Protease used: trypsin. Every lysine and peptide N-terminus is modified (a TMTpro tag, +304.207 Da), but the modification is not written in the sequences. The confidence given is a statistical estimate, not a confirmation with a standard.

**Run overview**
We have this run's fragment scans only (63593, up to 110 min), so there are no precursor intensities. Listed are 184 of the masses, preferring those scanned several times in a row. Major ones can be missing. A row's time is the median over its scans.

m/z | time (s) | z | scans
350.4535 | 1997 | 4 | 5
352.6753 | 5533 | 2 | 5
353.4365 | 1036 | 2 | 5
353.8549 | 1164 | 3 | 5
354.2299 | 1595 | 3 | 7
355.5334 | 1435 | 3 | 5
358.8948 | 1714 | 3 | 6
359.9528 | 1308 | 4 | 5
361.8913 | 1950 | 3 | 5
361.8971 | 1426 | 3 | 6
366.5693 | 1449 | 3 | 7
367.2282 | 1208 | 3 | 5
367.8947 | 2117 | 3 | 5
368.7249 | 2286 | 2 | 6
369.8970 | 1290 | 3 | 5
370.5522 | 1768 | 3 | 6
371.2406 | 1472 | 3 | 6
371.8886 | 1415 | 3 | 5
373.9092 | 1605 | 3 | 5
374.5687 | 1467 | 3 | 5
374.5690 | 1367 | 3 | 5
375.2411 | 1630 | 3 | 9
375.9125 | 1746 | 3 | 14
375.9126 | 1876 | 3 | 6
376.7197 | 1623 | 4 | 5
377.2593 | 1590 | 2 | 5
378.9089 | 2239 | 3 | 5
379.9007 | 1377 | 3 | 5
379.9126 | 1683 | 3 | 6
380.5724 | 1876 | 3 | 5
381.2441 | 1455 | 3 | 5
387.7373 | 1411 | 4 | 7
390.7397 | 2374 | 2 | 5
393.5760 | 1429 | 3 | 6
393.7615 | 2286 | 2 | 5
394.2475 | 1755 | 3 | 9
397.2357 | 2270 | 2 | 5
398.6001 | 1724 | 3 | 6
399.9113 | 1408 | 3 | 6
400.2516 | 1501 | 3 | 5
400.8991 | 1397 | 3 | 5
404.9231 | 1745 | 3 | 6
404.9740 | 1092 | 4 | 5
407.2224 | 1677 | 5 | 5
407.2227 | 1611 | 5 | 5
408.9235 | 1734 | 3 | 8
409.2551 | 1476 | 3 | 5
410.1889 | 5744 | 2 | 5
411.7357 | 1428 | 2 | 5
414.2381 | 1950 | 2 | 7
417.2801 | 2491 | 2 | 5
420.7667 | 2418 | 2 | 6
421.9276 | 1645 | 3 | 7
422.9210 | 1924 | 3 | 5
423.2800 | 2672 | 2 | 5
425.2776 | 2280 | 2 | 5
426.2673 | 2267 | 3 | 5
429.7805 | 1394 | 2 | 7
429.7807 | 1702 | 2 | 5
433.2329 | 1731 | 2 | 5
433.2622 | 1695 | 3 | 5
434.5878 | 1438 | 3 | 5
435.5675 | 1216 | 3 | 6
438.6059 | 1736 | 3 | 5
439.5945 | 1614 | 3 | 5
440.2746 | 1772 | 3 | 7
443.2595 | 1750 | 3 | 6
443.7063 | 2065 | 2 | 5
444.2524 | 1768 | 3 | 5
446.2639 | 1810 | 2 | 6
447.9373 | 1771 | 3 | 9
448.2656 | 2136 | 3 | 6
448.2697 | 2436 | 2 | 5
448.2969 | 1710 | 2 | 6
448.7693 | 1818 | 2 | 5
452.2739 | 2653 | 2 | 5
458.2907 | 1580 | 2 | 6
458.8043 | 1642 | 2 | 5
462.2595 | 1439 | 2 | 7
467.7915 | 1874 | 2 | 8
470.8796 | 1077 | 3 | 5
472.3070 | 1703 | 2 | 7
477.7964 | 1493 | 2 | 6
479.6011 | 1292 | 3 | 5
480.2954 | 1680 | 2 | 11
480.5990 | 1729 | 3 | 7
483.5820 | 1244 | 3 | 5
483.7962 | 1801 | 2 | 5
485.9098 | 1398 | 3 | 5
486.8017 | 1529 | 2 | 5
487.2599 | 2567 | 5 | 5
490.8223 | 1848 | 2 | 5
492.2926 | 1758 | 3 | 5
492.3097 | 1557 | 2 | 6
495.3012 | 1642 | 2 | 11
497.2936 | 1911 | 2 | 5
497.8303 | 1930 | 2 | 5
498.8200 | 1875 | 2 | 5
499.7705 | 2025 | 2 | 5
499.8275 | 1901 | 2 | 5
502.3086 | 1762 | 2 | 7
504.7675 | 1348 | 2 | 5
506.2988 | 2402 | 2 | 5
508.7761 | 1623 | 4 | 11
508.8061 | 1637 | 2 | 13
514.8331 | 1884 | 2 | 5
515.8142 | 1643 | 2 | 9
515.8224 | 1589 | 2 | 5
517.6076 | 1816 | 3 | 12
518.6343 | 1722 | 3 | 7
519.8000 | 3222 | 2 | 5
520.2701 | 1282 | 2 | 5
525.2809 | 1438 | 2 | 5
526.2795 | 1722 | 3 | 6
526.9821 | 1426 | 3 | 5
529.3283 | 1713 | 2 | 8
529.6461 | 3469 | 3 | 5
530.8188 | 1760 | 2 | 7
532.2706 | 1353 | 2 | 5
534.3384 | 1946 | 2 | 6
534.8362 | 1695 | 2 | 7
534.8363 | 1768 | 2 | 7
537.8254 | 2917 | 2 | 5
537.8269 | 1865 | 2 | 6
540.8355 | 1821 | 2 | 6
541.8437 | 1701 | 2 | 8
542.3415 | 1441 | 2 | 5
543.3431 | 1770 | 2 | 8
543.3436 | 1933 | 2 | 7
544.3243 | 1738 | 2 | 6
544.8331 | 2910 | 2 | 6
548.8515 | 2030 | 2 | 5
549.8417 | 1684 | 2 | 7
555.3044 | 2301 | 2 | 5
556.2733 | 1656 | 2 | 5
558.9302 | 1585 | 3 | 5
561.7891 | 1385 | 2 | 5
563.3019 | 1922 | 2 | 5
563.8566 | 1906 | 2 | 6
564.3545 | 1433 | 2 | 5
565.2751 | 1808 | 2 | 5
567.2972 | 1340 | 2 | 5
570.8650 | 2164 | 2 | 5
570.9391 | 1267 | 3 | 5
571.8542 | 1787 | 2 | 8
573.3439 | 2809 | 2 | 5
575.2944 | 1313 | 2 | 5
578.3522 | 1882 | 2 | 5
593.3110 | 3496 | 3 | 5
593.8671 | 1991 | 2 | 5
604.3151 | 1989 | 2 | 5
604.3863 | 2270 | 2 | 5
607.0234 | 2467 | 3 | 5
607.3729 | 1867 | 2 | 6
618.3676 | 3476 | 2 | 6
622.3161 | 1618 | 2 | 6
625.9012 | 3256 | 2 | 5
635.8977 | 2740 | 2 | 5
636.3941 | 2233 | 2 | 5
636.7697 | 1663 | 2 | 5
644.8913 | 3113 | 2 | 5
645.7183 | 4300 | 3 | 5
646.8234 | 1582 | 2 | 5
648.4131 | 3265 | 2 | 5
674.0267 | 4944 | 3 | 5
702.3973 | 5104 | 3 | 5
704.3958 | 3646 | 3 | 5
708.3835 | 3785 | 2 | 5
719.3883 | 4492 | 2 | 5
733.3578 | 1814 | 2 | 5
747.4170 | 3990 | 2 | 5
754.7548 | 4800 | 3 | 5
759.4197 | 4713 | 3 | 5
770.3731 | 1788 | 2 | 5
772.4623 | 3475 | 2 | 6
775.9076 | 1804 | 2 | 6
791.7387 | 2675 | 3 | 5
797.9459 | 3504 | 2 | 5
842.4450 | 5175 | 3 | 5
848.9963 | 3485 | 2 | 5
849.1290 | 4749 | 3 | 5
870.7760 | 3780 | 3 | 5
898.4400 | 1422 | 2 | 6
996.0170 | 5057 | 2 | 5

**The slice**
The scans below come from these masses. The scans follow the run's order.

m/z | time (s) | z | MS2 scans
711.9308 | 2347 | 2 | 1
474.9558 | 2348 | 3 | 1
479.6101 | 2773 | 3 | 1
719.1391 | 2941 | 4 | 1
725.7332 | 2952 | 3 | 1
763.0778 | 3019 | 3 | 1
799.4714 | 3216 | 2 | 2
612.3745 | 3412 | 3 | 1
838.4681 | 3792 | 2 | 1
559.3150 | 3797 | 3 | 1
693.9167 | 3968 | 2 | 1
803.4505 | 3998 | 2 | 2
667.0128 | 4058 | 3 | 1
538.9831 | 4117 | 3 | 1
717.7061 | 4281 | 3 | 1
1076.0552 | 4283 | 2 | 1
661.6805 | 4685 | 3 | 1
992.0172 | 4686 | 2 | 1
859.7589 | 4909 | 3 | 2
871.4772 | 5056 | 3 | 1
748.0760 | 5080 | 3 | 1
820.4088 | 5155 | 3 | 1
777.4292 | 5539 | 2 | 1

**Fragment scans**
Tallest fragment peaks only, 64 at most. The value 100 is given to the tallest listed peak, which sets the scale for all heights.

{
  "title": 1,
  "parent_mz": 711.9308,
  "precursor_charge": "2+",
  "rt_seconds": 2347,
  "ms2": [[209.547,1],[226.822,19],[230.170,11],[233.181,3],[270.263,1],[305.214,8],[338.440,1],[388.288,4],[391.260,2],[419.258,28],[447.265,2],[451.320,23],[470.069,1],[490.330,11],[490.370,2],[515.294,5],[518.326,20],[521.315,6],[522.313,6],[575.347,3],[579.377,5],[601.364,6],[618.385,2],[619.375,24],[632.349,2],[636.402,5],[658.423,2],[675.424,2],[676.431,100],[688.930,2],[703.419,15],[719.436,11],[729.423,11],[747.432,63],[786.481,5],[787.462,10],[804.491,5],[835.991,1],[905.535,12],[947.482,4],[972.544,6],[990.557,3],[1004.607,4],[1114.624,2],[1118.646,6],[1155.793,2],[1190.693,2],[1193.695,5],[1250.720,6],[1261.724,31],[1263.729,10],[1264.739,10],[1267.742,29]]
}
Best candidate: NVTQPQK
How sure: 0.99
Alternative assignments: -
Peak annotations: whole tag 305.214, a1 391.260, b1 419.258, y1 451.320, a2 490.330, b2 518.326, y2 579.377, b3-H2O 601.364, b3 619.375, y3-H2O 658.423, y3 676.431, parent-NH3++ 703.419, a4 719.436, b4-H2O 729.423, b4 747.432, y4-H2O 786.481, y4-NH3 787.462, y4 804.491, y5 905.535, b6 972.544, y6 1004.607

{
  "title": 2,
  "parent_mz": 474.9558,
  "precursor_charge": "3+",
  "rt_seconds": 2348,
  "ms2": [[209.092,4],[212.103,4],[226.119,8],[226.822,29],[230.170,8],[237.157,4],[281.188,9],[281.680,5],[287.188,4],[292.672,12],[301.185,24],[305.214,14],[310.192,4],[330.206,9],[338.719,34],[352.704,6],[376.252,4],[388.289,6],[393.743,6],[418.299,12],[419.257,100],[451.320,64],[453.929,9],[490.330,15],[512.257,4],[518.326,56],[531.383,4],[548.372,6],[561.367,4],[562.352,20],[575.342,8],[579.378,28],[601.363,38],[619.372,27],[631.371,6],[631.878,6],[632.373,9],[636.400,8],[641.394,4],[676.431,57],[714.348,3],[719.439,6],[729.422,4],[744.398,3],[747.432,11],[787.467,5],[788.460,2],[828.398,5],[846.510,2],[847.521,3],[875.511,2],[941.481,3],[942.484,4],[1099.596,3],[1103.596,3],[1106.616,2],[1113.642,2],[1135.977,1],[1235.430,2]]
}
Same neutral mass as scan 1, in a different charge state and at about the same time. The peaks in common include that scan's b1, b2, b3, b4, y1, y2 and y3.
Best candidate: NVTQPQK
How sure: 0.99
Alternative assignments: -
Peak annotations: int. QP 226.119, y2-NH3++ 281.680, whole tag 305.214, y3-NH3++ 330.206, y3++ 338.719, b1 419.257, y1 451.320, a2 490.330, b2 518.326, y2-H2O 561.367, y2-NH3 562.352, y2 579.378, b3-H2O 601.363, b3 619.372, y3 676.431, a4 719.439, b4-H2O 729.422, b4 747.432, y4-NH3 787.467

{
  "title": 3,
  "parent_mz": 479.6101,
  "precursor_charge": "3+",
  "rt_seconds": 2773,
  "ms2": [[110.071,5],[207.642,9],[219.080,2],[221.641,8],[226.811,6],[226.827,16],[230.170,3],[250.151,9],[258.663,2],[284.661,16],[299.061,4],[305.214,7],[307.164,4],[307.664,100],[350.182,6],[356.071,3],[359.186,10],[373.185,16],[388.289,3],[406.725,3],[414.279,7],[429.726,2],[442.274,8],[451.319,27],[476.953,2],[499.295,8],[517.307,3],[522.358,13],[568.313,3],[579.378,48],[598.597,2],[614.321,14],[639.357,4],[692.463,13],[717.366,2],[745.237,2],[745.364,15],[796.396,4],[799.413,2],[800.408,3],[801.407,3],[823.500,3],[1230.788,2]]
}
Best candidate: HGN(deam)MLGAK
How sure: 0.99
Alternative assignments: -
Peak annotations: H immonium 110.071, b1++ 221.641, b2++ 250.151, whole tag 305.214, b3++ 307.664, b4++ 373.185, a1 414.279, b5++ 429.726, b1 442.274, y1 451.319, b2 499.295, y2 522.358, y3 579.378, b3 614.321, y4 692.463, a4 717.366, b4 745.364, y5 823.500

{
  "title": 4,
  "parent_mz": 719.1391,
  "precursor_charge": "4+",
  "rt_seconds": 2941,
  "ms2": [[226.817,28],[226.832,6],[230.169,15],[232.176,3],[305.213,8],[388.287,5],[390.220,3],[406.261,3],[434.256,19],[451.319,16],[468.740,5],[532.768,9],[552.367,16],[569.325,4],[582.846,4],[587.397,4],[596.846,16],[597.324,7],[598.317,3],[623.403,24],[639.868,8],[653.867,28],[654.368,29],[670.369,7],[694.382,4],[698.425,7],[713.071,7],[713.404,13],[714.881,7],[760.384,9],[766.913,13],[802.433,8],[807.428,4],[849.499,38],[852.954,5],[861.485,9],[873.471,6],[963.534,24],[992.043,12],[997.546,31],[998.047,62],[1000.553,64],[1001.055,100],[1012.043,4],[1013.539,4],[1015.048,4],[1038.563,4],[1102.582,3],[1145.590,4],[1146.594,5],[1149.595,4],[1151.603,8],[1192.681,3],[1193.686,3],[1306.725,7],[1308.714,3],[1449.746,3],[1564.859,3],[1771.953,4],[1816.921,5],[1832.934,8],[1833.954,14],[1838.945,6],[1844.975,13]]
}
Best candidate: YTTHEQFKQQTAESQAVIR
How sure: 0.90
Alternative assignments: -
Peak annotations: whole tag 305.213, b5++ 468.740, b6++ 532.768, b2 569.325, b3 670.369, parent-NH3++++ 714.881, y7 802.433, b4 807.428, y8 873.471, y10 1102.582, b9 1771.953
Probable co-eluting peptide: EYYKNPEATK, 3+, precursor 719.08. Ions: y1 451.319, y2 552.367, y3 623.403, b3 760.384, y5 849.499, y6 963.534, b4 1192.681, b5 1306.725

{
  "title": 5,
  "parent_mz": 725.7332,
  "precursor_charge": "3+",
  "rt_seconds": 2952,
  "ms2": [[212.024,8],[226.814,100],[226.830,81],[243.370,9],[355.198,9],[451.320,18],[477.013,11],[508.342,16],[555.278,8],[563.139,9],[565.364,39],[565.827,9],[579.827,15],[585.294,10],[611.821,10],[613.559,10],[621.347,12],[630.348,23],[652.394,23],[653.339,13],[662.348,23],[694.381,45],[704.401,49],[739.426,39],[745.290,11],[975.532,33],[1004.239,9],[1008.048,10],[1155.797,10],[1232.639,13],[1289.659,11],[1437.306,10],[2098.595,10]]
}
Best candidate: RSPM(ox)TESLTLSSGGK
How sure: 0.99
Alternative assignments: -
Peak annotations: y1 451.320, y2 508.342, b7++ 555.278, y3 565.364, b8++ 611.821, y4 652.394, b9-H2O++ 653.339, b9++ 662.348, parent-CH4SO+++ 704.401, y5 739.426

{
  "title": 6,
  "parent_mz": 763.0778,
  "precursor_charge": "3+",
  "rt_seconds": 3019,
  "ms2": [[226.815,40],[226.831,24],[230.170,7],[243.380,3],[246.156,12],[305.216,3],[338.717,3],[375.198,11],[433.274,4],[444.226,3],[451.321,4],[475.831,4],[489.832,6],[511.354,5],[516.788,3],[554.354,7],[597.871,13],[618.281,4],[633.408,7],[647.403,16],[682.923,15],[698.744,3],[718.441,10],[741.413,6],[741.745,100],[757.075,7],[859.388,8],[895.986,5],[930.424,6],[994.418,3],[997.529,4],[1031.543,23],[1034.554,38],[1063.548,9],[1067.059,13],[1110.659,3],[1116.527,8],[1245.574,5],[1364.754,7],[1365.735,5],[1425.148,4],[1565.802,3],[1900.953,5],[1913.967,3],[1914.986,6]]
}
Best candidate: QKLESVAAM(ox)SQDEAR
How sure: 0.99
Alternative assignments: -
Peak annotations: y2 246.156, whole tag 305.216, y3 375.198, b1 433.274, b3++ 489.832, b4++ 554.354, b5++ 597.871, y5 618.281, b6++ 647.403, b7++ 682.923, b8++ 718.441, parent-CH4SO+++ 741.745, parent-H2O+++ 757.075, y8-CH4SO 859.388, y9-CH4SO 930.424, y9 994.418, y11-CH4SO 1116.527, y12-CH4SO 1245.574

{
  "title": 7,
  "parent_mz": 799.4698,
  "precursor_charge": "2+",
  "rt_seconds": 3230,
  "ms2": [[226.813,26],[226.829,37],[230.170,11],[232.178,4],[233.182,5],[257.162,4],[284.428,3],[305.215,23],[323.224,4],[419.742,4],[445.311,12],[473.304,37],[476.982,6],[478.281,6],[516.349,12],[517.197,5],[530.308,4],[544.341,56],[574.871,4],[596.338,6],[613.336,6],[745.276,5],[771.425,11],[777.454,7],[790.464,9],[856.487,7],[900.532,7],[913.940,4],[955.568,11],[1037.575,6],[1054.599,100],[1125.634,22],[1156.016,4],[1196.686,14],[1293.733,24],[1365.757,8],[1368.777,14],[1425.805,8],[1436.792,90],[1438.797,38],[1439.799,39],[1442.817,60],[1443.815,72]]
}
Best candidate: PAAPGTGVIAGGAVR
How sure: 0.99
Alternative assignments: -
Peak annotations: y2-NH3 257.162, whole tag 305.215, a2 445.311, b2 473.304, a3 516.349, y6 530.308, b3 544.341, parent-H2O++ 790.464, b7 856.487, y10 900.532, b8 955.568, y12-NH3 1037.575, y12 1054.599, y13 1125.634, b11 1196.686

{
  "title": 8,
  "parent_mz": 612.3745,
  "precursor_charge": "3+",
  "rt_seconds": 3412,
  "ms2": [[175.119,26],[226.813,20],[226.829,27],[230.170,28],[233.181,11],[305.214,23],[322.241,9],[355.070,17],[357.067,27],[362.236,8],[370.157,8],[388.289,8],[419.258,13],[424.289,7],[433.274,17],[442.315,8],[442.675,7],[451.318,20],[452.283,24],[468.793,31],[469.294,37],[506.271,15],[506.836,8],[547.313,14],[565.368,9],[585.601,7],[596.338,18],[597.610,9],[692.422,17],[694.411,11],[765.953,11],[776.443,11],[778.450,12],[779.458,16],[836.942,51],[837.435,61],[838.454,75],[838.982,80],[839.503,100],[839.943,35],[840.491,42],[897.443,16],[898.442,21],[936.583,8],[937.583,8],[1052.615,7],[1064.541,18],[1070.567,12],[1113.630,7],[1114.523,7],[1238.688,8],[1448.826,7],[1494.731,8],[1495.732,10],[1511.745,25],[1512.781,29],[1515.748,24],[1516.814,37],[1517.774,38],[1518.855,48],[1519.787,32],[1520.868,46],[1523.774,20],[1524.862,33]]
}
Best candidate: FIEEEKK
How sure: 0.90
Alternative assignments: -
Peak annotations: whole tag 305.214, a1 424.289, y2++ 442.315, y1 451.318, b1 452.283, y3++ 506.836, b2 565.368, y6++ 692.422, b3 694.411

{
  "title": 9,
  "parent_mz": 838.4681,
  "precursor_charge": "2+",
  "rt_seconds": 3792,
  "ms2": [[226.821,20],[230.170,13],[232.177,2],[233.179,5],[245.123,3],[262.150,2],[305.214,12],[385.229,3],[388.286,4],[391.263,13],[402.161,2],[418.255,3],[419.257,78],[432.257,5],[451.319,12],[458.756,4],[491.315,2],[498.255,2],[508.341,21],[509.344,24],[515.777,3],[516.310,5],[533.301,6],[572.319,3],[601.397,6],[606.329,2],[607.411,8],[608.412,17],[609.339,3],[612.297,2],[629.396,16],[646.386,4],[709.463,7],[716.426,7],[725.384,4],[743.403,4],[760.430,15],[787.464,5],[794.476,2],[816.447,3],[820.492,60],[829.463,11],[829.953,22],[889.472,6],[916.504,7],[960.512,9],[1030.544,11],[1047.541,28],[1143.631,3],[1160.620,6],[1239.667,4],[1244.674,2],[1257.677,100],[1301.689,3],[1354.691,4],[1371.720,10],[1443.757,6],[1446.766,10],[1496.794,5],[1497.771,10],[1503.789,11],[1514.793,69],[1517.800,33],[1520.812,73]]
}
Best candidate: NPISAENITGLSR
How sure: 0.99
Alternative assignments: -
Peak annotations: y2-NH3 245.123, y2 262.150, whole tag 305.214, a1 391.263, int. SAEN 402.161, b1 419.257, y4 432.257, int. PISAE 498.255, b2 516.310, y5 533.301, a3 601.397, int. PISAEN 612.297, b3 629.396, y6 646.386, b4 716.426, y7-NH3 743.403, y7 760.430, b5 787.464, parent-H2O++ 829.463, parent-NH3++ 829.953, y8 889.472, b6 916.504, y9 960.512, b7 1030.544, y10 1047.541, b8 1143.631, y11 1160.620, y12-H2O 1239.667, b9 1244.674, y12 1257.677, b10 1301.689

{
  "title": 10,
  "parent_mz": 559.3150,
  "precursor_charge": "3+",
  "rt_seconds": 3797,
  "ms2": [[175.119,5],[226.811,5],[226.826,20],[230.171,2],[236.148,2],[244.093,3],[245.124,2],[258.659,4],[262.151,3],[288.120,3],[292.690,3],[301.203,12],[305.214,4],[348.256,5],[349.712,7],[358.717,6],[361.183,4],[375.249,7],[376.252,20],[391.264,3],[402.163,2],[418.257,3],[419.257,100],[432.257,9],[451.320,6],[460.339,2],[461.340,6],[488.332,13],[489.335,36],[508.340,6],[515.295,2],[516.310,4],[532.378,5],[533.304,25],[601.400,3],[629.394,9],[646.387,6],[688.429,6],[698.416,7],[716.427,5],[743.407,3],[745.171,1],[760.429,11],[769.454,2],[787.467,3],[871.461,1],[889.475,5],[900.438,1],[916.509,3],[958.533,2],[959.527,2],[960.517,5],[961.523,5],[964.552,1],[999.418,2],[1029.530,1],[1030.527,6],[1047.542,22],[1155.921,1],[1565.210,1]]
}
Same neutral mass as scan 9, at another charge and at about the same time. Recurring here: scan 9's y2, y4, y5, y6, y7, y8, y9 and y10.
Best candidate: NPISAENITGLSR
How sure: 0.99
Alternative assignments: -
Peak annotations: y1 175.119, int. EN 244.093, y2-NH3 245.124, y2 262.151, int. SAE 288.120, whole tag 305.214, a1 391.264, int. SAEN 402.163, b1 419.257, y4 432.257, y5-H2O 515.295, b2 516.310, y5 533.304, a3 601.400, b3 629.394, y6 646.387, a4 688.429, b4-H2O 698.416, b4 716.427, y7-NH3 743.407, y7 760.429, b5-H2O 769.454, b5 787.467, y8-H2O 871.461, y8 889.475, b6 916.509, y9 960.517, y9 M+1 961.523, y10-H2O 1029.530, y10 1047.542

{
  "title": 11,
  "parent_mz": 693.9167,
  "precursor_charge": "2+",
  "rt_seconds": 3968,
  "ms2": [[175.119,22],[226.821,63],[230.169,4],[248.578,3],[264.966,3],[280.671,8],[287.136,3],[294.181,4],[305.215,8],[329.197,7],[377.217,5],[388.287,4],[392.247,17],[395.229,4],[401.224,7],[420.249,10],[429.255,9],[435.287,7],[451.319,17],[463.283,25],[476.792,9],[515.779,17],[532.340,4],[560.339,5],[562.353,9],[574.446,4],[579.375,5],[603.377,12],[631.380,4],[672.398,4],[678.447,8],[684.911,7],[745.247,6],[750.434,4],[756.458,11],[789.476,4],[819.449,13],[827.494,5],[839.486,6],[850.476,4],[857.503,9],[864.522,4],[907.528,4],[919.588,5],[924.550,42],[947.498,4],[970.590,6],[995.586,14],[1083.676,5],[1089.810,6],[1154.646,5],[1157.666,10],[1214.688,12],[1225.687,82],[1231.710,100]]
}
Best candidate: SAPPVTLLER
How sure: 0.99
Alternative assignments: -
Peak annotations: y1 175.119, y2-NH3 287.136, int. PPV 294.181, whole tag 305.215, b1 392.247, int. PPVT 395.229, a2 435.287, b2 463.283, a3 532.340, b3 560.339, y5 631.380, parent-H2O++ 684.911, b5 756.458, y7 827.494, b6-H2O 839.486, b6 857.503, y8-NH3 907.528, y8 924.550, b7 970.590, y9 995.586, b8 1083.676
Probable co-eluting peptide: GVAASEQTLIQVQK, 3+, precursor 694.08. Ions: y1 451.319, y2 579.375, b4 603.377, y3 678.447, b6 819.449, y5 919.588

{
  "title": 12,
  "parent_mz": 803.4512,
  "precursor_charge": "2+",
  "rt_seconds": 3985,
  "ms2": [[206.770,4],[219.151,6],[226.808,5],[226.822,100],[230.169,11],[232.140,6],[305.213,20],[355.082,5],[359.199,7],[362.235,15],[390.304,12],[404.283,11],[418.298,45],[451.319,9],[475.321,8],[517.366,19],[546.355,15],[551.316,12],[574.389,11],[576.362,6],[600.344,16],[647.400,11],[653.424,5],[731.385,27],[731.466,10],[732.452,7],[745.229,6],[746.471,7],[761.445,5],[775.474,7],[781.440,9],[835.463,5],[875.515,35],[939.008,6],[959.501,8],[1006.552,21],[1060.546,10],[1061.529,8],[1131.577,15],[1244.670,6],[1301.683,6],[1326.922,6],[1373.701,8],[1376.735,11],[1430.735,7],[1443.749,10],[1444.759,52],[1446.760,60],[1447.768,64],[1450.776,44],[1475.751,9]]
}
Best candidate: GLATVEMPVATGR
How sure: 0.99
Alternative assignments: -
Peak annotations: y2 232.140, whole tag 305.213, b1 362.235, b2 475.321, b3 546.355, y6 600.344, b4 647.400, y7 731.385, b5 746.471, b6 875.515, y9 959.501, b7 1006.552, y10 1060.546, y11 1131.577, y12 1244.670

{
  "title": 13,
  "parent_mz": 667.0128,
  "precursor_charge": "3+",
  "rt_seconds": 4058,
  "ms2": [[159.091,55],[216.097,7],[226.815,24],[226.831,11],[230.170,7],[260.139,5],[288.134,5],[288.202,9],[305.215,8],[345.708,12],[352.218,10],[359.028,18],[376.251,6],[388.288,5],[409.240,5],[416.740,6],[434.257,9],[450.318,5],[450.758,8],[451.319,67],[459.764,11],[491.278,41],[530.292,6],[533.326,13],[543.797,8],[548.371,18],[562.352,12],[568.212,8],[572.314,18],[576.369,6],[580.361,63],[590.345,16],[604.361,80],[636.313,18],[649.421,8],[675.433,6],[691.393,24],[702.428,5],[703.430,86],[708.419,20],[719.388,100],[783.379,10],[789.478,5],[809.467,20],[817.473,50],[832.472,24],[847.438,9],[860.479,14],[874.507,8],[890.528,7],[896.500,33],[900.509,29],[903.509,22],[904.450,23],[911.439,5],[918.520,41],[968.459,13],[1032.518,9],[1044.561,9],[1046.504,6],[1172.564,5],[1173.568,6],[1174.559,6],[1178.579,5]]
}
Best candidate: EVGELAQGGAFGSIM(ox)GR
How sure: 0.99
Alternative assignments: -
Peak annotations: whole tag 305.215, b1 434.257, b2 533.326, a3 562.352, y6-CH4SO 572.314, b3 590.345, y6 636.313, a4 691.393, b4 719.388, y7 783.379, b5 832.472, y9-CH4SO 847.438, b6 903.509, y9 911.439, y10 968.459, y11-CH4SO 1032.518
Probable co-eluting peptide: ADLVNTWSTQEK, 3+, precursor 667.37. Ions: y1 451.319, b2 491.278, y2 580.361, b3 604.361, b4 703.430, y3 708.419, y4 809.467, b5 817.473, y5 896.500, b6 918.520

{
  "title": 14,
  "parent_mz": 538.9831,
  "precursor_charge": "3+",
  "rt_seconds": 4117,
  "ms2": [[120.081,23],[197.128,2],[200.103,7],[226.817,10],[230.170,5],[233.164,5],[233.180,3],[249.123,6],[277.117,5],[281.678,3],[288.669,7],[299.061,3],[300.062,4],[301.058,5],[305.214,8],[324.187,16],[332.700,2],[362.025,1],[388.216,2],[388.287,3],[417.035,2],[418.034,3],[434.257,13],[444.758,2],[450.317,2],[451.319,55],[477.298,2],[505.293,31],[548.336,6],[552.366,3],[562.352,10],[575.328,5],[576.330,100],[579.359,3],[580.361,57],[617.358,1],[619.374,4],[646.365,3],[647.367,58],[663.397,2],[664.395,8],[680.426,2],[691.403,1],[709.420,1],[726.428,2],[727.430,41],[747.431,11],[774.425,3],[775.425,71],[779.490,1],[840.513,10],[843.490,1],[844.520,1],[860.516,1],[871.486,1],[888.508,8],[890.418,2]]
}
Best candidate: EAAAQLFEK
How sure: 0.99
Alternative assignments: -
Peak annotations: F immonium 120.081, int. AQ 200.103, int. FE-CO 249.123, int. FE 277.117, y2-H2O++ 281.678, whole tag 305.214, b1 434.257, y1 451.319, a2 477.298, b2 505.293, a3 548.336, y2-H2O 562.352, b3 576.330, y2 580.361, a4 619.374, b4 647.367, y3-H2O 709.420, y3 727.430, a5 747.431, b5 775.425, y4 840.513, a6 860.516, b6-NH3 871.486, b6 888.508

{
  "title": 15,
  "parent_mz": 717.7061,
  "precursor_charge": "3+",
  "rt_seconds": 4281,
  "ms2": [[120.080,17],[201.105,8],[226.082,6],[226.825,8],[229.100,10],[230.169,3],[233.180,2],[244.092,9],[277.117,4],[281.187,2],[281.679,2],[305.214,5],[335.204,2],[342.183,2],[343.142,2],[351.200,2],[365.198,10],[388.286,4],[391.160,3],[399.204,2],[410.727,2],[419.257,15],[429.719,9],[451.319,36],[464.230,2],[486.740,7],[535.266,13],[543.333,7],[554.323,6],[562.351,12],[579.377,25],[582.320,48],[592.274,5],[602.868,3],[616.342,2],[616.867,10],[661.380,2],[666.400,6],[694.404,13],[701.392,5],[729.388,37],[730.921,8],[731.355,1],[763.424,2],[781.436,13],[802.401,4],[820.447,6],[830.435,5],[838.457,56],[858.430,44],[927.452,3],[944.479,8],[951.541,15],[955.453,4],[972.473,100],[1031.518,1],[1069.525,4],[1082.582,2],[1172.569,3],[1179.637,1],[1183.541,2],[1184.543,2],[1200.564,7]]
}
Best candidate: NYFENPMIGSDQK
How sure: 0.99
Alternative assignments: -
Peak annotations: F immonium 120.080, int. PM-CO 201.105, int. EN-H2O 226.082, int. PM 229.100, int. EN 244.092, int. FE 277.117, y2-NH3++ 281.679, whole tag 305.214, int. PMI 342.183, int. NPM 343.142, int. FEN 391.160, int. PMIG 399.204, y5-H2O++ 410.727, b1 419.257, y1 451.319, a2 554.323, y2-NH3 562.351, y2 579.377, b2 582.320, y3 694.404, a3 701.392, b3 729.388, y4-H2O 763.424, y4 781.436, y5-H2O 820.447, a4 830.435, y5 838.457, b4 858.430, a5 944.479, y6 951.541, b5-NH3 955.453, b5 972.473, b6 1069.525, y7 1082.582, a7 1172.569, y8 1179.637, b7-NH3 1183.541, b7-NH3 M+1 1184.543, b7 1200.564

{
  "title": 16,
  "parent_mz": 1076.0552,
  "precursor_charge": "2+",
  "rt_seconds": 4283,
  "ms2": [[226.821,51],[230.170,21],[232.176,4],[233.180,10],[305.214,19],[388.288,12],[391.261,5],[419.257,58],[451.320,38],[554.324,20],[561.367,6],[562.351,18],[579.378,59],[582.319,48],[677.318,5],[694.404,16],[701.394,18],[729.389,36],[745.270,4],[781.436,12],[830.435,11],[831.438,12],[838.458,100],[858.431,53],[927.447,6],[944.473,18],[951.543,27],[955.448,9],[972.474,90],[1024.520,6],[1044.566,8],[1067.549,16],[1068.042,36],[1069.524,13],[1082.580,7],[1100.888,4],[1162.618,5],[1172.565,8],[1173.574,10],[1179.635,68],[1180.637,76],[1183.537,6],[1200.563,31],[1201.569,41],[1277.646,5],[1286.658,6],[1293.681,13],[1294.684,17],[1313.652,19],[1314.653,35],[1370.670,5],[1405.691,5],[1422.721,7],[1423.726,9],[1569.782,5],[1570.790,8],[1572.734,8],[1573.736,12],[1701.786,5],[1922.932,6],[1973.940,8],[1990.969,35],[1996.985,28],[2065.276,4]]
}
The same neutral mass as scan 15, at another charge and at about the same time. Recurring here: scan 15's y1, y2, y3, y4, y5, y6, y7 and y8.
Best candidate: NYFENPMIGSDQK
How sure: 0.99
Alternative assignments: -
Peak annotations: whole tag 305.214, a1 391.261, b1 419.257, y1 451.320, a2 554.324, y2-H2O 561.367, y2-NH3 562.351, y2 579.378, b2 582.319, y3 694.404, a3 701.394, b3 729.389, y4 781.436, a4 830.435, y5 838.458, b4 858.431, a5 944.473, y6 951.543, b5-NH3 955.448, b5 972.474, parent-NH3++ 1067.549, parent-NH3++ M+1 1068.042, b6 1069.524, y7 1082.580, y8-NH3 1162.618, a7 1172.565, a7 M+1 1173.574, y8 1179.635, y8 M+1 1180.637, b7-NH3 1183.537, b7 1200.563, b7 M+1 1201.569, y9 1293.681, y9 M+1 1294.684, b8 1313.652, b9 1370.670, y10-NH3 1405.691, y10 1422.721, y10 M+1 1423.726, y11 1569.782, y11 M+1 1570.790, b11 1572.734, b11 M+1 1573.736

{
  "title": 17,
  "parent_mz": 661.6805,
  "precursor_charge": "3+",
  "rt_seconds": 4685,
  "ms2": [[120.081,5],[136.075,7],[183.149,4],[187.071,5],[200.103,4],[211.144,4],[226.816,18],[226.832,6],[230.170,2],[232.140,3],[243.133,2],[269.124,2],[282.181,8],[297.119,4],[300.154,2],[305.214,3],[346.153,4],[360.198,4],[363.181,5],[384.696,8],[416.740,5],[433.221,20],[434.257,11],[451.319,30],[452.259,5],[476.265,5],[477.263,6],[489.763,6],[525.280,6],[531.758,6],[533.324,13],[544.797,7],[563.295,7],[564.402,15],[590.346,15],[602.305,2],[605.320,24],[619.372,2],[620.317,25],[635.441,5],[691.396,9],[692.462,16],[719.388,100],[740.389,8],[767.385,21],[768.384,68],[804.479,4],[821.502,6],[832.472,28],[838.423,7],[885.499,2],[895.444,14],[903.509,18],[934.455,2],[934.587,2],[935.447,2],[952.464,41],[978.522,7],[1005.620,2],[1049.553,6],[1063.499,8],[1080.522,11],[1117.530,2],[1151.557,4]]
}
Against scan 13, the neutral mass is about 16.00 Da lighter. Shared peaks include scan 13's b1, b2, b3, b4, b5 and b6. Moved by the same mass: scan 13's y6 to 620.317, y7 to 767.385, y9 to 895.444, y10 to 952.464.
Best candidate: EVGELAQGGAFGSIMGR
How sure: 0.99
Alternative assignments: -
Peak annotations: F immonium 120.081, int. GE 187.071, int. AQ 200.103, y2 232.140, int. EL 243.133, int. GEL 300.154, whole tag 305.214, y3-NH3 346.153, y3 363.181, b1 434.257, y4 476.265, y11-H2O++ 531.758, b2 533.324, y5 563.295, b3 590.346, y6-H2O 602.305, y6 620.317, a4 691.396, b4 719.388, y7 767.385, a5 804.479, b5 832.472, y8 838.423, b6-H2O 885.499, y9 895.444, b6 903.509, y10-H2O 934.455, y10-NH3 935.447, y10 952.464, y11-NH3 1063.499, y11 1080.522, y12 1151.557
Probable co-eluting peptide: GDQYPIALEGALK, 3+, precursor 661.72. Ions: y1 451.319, b2 477.263, y2 564.402, b3 605.320, y3 635.441, y4 692.462, b4 768.384, y5 821.502, y6 934.587, b6 978.522, y7 1005.620, b7 1049.553

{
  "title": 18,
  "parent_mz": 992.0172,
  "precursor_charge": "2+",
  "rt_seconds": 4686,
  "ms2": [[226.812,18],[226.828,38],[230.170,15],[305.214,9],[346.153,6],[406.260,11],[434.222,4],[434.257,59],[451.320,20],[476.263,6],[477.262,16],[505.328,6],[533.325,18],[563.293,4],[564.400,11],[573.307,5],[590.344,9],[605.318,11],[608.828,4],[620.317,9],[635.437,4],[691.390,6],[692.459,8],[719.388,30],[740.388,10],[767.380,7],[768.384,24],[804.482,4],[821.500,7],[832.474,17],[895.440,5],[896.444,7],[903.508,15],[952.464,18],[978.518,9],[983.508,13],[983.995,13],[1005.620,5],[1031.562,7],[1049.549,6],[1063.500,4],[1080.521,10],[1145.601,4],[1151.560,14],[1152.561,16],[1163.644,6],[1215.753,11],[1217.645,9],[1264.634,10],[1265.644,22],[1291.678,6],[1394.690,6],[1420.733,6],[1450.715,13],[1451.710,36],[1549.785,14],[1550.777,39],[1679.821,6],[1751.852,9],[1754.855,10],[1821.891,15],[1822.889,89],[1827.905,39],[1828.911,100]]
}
The same neutral mass as scan 17, in a different charge state and at about the same time. The peaks in common include that scan's y4, y5, y6, y7, y9, y10, y11 and y12.
Best candidate: EVGELAQGGAFGSIMGR
How sure: 0.99
Alternative assignments: -
Peak annotations: whole tag 305.214, y3-NH3 346.153, a1 406.260, b1 434.257, y4 476.263, a2 505.328, b2 533.325, y5 563.293, b3 590.344, y6 620.317, a4 691.390, b4 719.388, y7 767.380, b5 832.474, y9 895.440, b6 903.508, y10 952.464, parent-NH3++ 983.508, b7 1031.562, y11-NH3 1063.500, y11 1080.521, b9 1145.601, y12 1151.560, y12 M+1 1152.561, y13 1264.634, b12 1420.733, y15 1450.715, y16 1549.785
Probable co-eluting peptide: GDQYPIALEGALK, 2+, precursor 992.07. Ions: y1 451.320, b2 477.262, y2 564.400, b3 605.318, y3 635.437, y4 692.459, b4 768.384, y5 821.500, b6 978.518, y7 1005.620, b7 1049.549, y9 1215.753, b9 1291.678

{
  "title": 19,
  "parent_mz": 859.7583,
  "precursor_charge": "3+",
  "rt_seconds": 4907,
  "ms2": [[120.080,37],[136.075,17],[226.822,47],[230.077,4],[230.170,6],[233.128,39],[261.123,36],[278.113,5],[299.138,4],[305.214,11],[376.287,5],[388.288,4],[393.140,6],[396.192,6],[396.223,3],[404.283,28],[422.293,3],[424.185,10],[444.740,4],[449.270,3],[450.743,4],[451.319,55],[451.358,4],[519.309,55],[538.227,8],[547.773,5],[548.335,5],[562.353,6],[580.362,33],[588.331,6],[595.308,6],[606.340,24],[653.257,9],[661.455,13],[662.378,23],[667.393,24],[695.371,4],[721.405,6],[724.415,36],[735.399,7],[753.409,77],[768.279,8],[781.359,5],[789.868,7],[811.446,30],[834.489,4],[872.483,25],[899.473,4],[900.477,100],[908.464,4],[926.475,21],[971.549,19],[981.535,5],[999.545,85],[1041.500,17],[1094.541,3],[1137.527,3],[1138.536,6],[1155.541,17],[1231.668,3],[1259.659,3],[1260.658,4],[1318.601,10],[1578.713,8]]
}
Best candidate: VN(deam)SFFVPYYNDDSGSEK
How sure: 0.99
Alternative assignments: -
Peak annotations: F immonium 120.080, Y immonium 136.075, int. ND 230.077, int. PY-CO 233.128, int. PY 261.123, int. YN 278.113, whole tag 305.214, a1 376.287, int. YND 393.140, b1 404.283, int. PYY 424.185, y1 451.319, b2 519.309, int. PYYN 538.227, y2-H2O 562.353, y2 580.362, b3-H2O 588.331, b3 606.340, int. PYYND 653.257, y3 667.393, y4 724.415, b4-H2O 735.399, b4 753.409, int. PYYNDD 768.279, y11++ 789.868, y5 811.446, a5 872.483, b5 900.477, y6-H2O 908.464, y6 926.475, a6 971.549, b6-H2O 981.535, b6 999.545, y7 1041.500, y8-H2O 1137.527, y8 1155.541, a8 1231.668, b8 1259.659, b8 M+1 1260.658, y9 1318.601, y11 1578.713

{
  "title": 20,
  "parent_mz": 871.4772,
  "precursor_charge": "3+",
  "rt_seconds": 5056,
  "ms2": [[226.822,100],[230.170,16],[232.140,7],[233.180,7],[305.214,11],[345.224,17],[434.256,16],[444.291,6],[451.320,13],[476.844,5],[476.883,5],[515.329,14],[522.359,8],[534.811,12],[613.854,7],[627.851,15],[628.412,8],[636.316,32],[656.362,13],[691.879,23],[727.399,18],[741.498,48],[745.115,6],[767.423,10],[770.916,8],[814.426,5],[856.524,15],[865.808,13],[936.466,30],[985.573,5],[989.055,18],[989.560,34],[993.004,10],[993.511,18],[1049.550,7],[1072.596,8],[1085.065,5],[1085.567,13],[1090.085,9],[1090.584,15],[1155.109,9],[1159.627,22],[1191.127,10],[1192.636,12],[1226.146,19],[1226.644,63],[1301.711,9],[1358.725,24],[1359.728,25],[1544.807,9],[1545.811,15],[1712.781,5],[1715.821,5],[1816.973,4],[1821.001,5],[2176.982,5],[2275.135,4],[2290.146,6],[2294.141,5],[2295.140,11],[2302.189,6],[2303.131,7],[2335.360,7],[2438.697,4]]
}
Best candidate: ESDKWGAASSEDLLAVIGR
How sure: 0.99
Alternative assignments: -
Peak annotations: y2 232.140, whole tag 305.214, y3 345.224, b1 434.256, y4 444.291, y5 515.329, b4++ 534.811, b5++ 627.851, y6 628.412, b3 636.316, b6++ 656.362, b7++ 691.879, b8++ 727.399, y7 741.498, b9++ 770.916, b10++ 814.426, y8 856.524, parent-NH3+++ 865.808, b12++ 936.466, y9 985.573, y16++ 989.055, y16++ M+1 989.560, b13++ 993.004, b13++ M+1 993.511, b14++ 1049.550, y10 1072.596, b15++ 1085.065, b15++ M+1 1085.567, y18++ 1090.085, y18++ M+1 1090.584, y11 1159.627, y13 1301.711, y14 1358.725, y14 M+1 1359.728, y15 1544.807, y15 M+1 1545.811

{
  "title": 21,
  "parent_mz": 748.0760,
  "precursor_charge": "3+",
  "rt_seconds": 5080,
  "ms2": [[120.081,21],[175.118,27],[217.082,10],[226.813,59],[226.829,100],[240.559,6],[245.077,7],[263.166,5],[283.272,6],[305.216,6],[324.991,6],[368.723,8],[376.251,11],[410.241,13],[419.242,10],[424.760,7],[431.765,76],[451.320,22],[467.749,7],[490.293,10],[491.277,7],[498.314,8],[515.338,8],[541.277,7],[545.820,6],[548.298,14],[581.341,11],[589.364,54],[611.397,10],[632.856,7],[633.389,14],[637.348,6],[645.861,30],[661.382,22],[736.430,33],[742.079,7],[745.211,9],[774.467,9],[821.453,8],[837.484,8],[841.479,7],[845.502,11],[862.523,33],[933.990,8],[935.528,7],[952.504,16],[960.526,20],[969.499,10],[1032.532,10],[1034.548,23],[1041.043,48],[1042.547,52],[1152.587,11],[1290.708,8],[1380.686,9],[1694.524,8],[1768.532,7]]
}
Best candidate: AGGVFTDEAIDAYIALRR
How sure: 0.99
Alternative assignments: -
Peak annotations: F immonium 120.081, y1 175.118, int. TD 217.082, int. DE 245.077, whole tag 305.216, b1 376.251, y7++ 431.765, b3 490.293, y4-NH3 498.314, y4 515.338, y9++ 545.820, y10++ 581.341, b4 589.364, y5-NH3 611.397, y11-NH3++ 637.348, y11++ 645.861, b5 736.430, parent-H2O+++ 742.079, y6-NH3 774.467, b6 837.484, y7-NH3 845.502, y7 862.523, y17++ 933.990, b7 952.504, y8-NH3 960.526, b17++ 1034.548, b9 1152.587, y11 1290.708, b11 1380.686

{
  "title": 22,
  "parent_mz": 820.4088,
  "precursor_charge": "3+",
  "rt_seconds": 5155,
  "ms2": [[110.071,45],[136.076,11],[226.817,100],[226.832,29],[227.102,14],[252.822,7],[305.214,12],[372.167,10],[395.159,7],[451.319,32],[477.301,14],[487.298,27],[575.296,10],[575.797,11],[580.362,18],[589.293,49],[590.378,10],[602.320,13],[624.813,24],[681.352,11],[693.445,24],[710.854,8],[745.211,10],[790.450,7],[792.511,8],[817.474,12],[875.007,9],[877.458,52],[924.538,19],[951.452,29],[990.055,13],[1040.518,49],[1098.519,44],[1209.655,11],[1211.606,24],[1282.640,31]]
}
Best candidate: TALGN(deam)DYHALFSFDDALAGR
How sure: 0.95
Alternative assignments: -
Peak annotations: H immonium 110.071, Y immonium 136.076, whole tag 305.214, int. YHA 372.167, b2 477.301, y5 487.298, b8++ 589.293, b3 590.378, y6 602.320, b9++ 624.813, b10++ 681.352, b6 877.458, y9 951.452, b7 1040.518, y10 1098.519, y11 1211.606, y12 1282.640

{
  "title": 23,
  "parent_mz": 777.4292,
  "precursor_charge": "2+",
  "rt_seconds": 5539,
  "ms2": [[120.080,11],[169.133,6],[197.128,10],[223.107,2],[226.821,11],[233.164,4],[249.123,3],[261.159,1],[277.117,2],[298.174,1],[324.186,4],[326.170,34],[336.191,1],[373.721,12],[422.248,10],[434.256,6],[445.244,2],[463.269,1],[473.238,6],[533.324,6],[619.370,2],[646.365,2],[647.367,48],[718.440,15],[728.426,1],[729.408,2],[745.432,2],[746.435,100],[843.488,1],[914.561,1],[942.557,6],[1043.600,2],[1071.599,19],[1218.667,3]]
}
Best candidate: EVNVPVEFIGF
How sure: 0.99
Alternative assignments: -
Peak annotations: F immonium 120.080, int. VP-CO 169.133, int. VP 197.128, y2 223.107, int. FI-CO 233.164, int. EF-CO 249.123, int. FI 261.159, int. EF 277.117, int. PVE 326.170, y3 336.191, b1 434.256, int. PVEF 473.238, b2 533.324, a3 619.370, b3 647.367, a4 718.440, b4-H2O 728.426, b4-NH3 729.408, b4 746.435, b5 843.488, a6 914.561, b6 942.557, a7 1043.600, b7 1071.599, b8 1218.667

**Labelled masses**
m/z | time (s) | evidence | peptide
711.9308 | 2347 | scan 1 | NVTQPQK
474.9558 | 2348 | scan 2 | NVTQPQK
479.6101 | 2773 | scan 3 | HGN(deam)MLGAK
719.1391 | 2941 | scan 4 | YTTHEQFKQQTAESQAVIR
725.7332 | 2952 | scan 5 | RSPM(ox)TESLTLSSGGK
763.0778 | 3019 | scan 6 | QKLESVAAM(ox)SQDEAR
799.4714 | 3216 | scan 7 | PAAPGTGVIAGGAVR
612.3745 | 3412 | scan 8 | FIEEEKK
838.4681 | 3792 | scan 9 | NPISAENITGLSR
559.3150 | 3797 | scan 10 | NPISAENITGLSR
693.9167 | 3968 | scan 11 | SAPPVTLLER
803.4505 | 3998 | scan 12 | GLATVEMPVATGR
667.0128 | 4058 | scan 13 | EVGELAQGGAFGSIM(ox)GR
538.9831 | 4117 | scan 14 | EAAAQLFEK
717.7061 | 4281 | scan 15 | NYFENPMIGSDQK
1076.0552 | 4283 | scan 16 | NYFENPMIGSDQK
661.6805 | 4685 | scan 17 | EVGELAQGGAFGSIMGR
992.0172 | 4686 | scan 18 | EVGELAQGGAFGSIMGR
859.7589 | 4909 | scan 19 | VN(deam)SFFVPYYNDDSGSEK
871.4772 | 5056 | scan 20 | ESDKWGAASSEDLLAVIGR
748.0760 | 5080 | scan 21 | AGGVFTDEAIDAYIALRR
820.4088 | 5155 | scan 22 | TALGN(deam)DYHALFSFDDALAGR
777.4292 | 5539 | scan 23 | EVNVPVEFIGF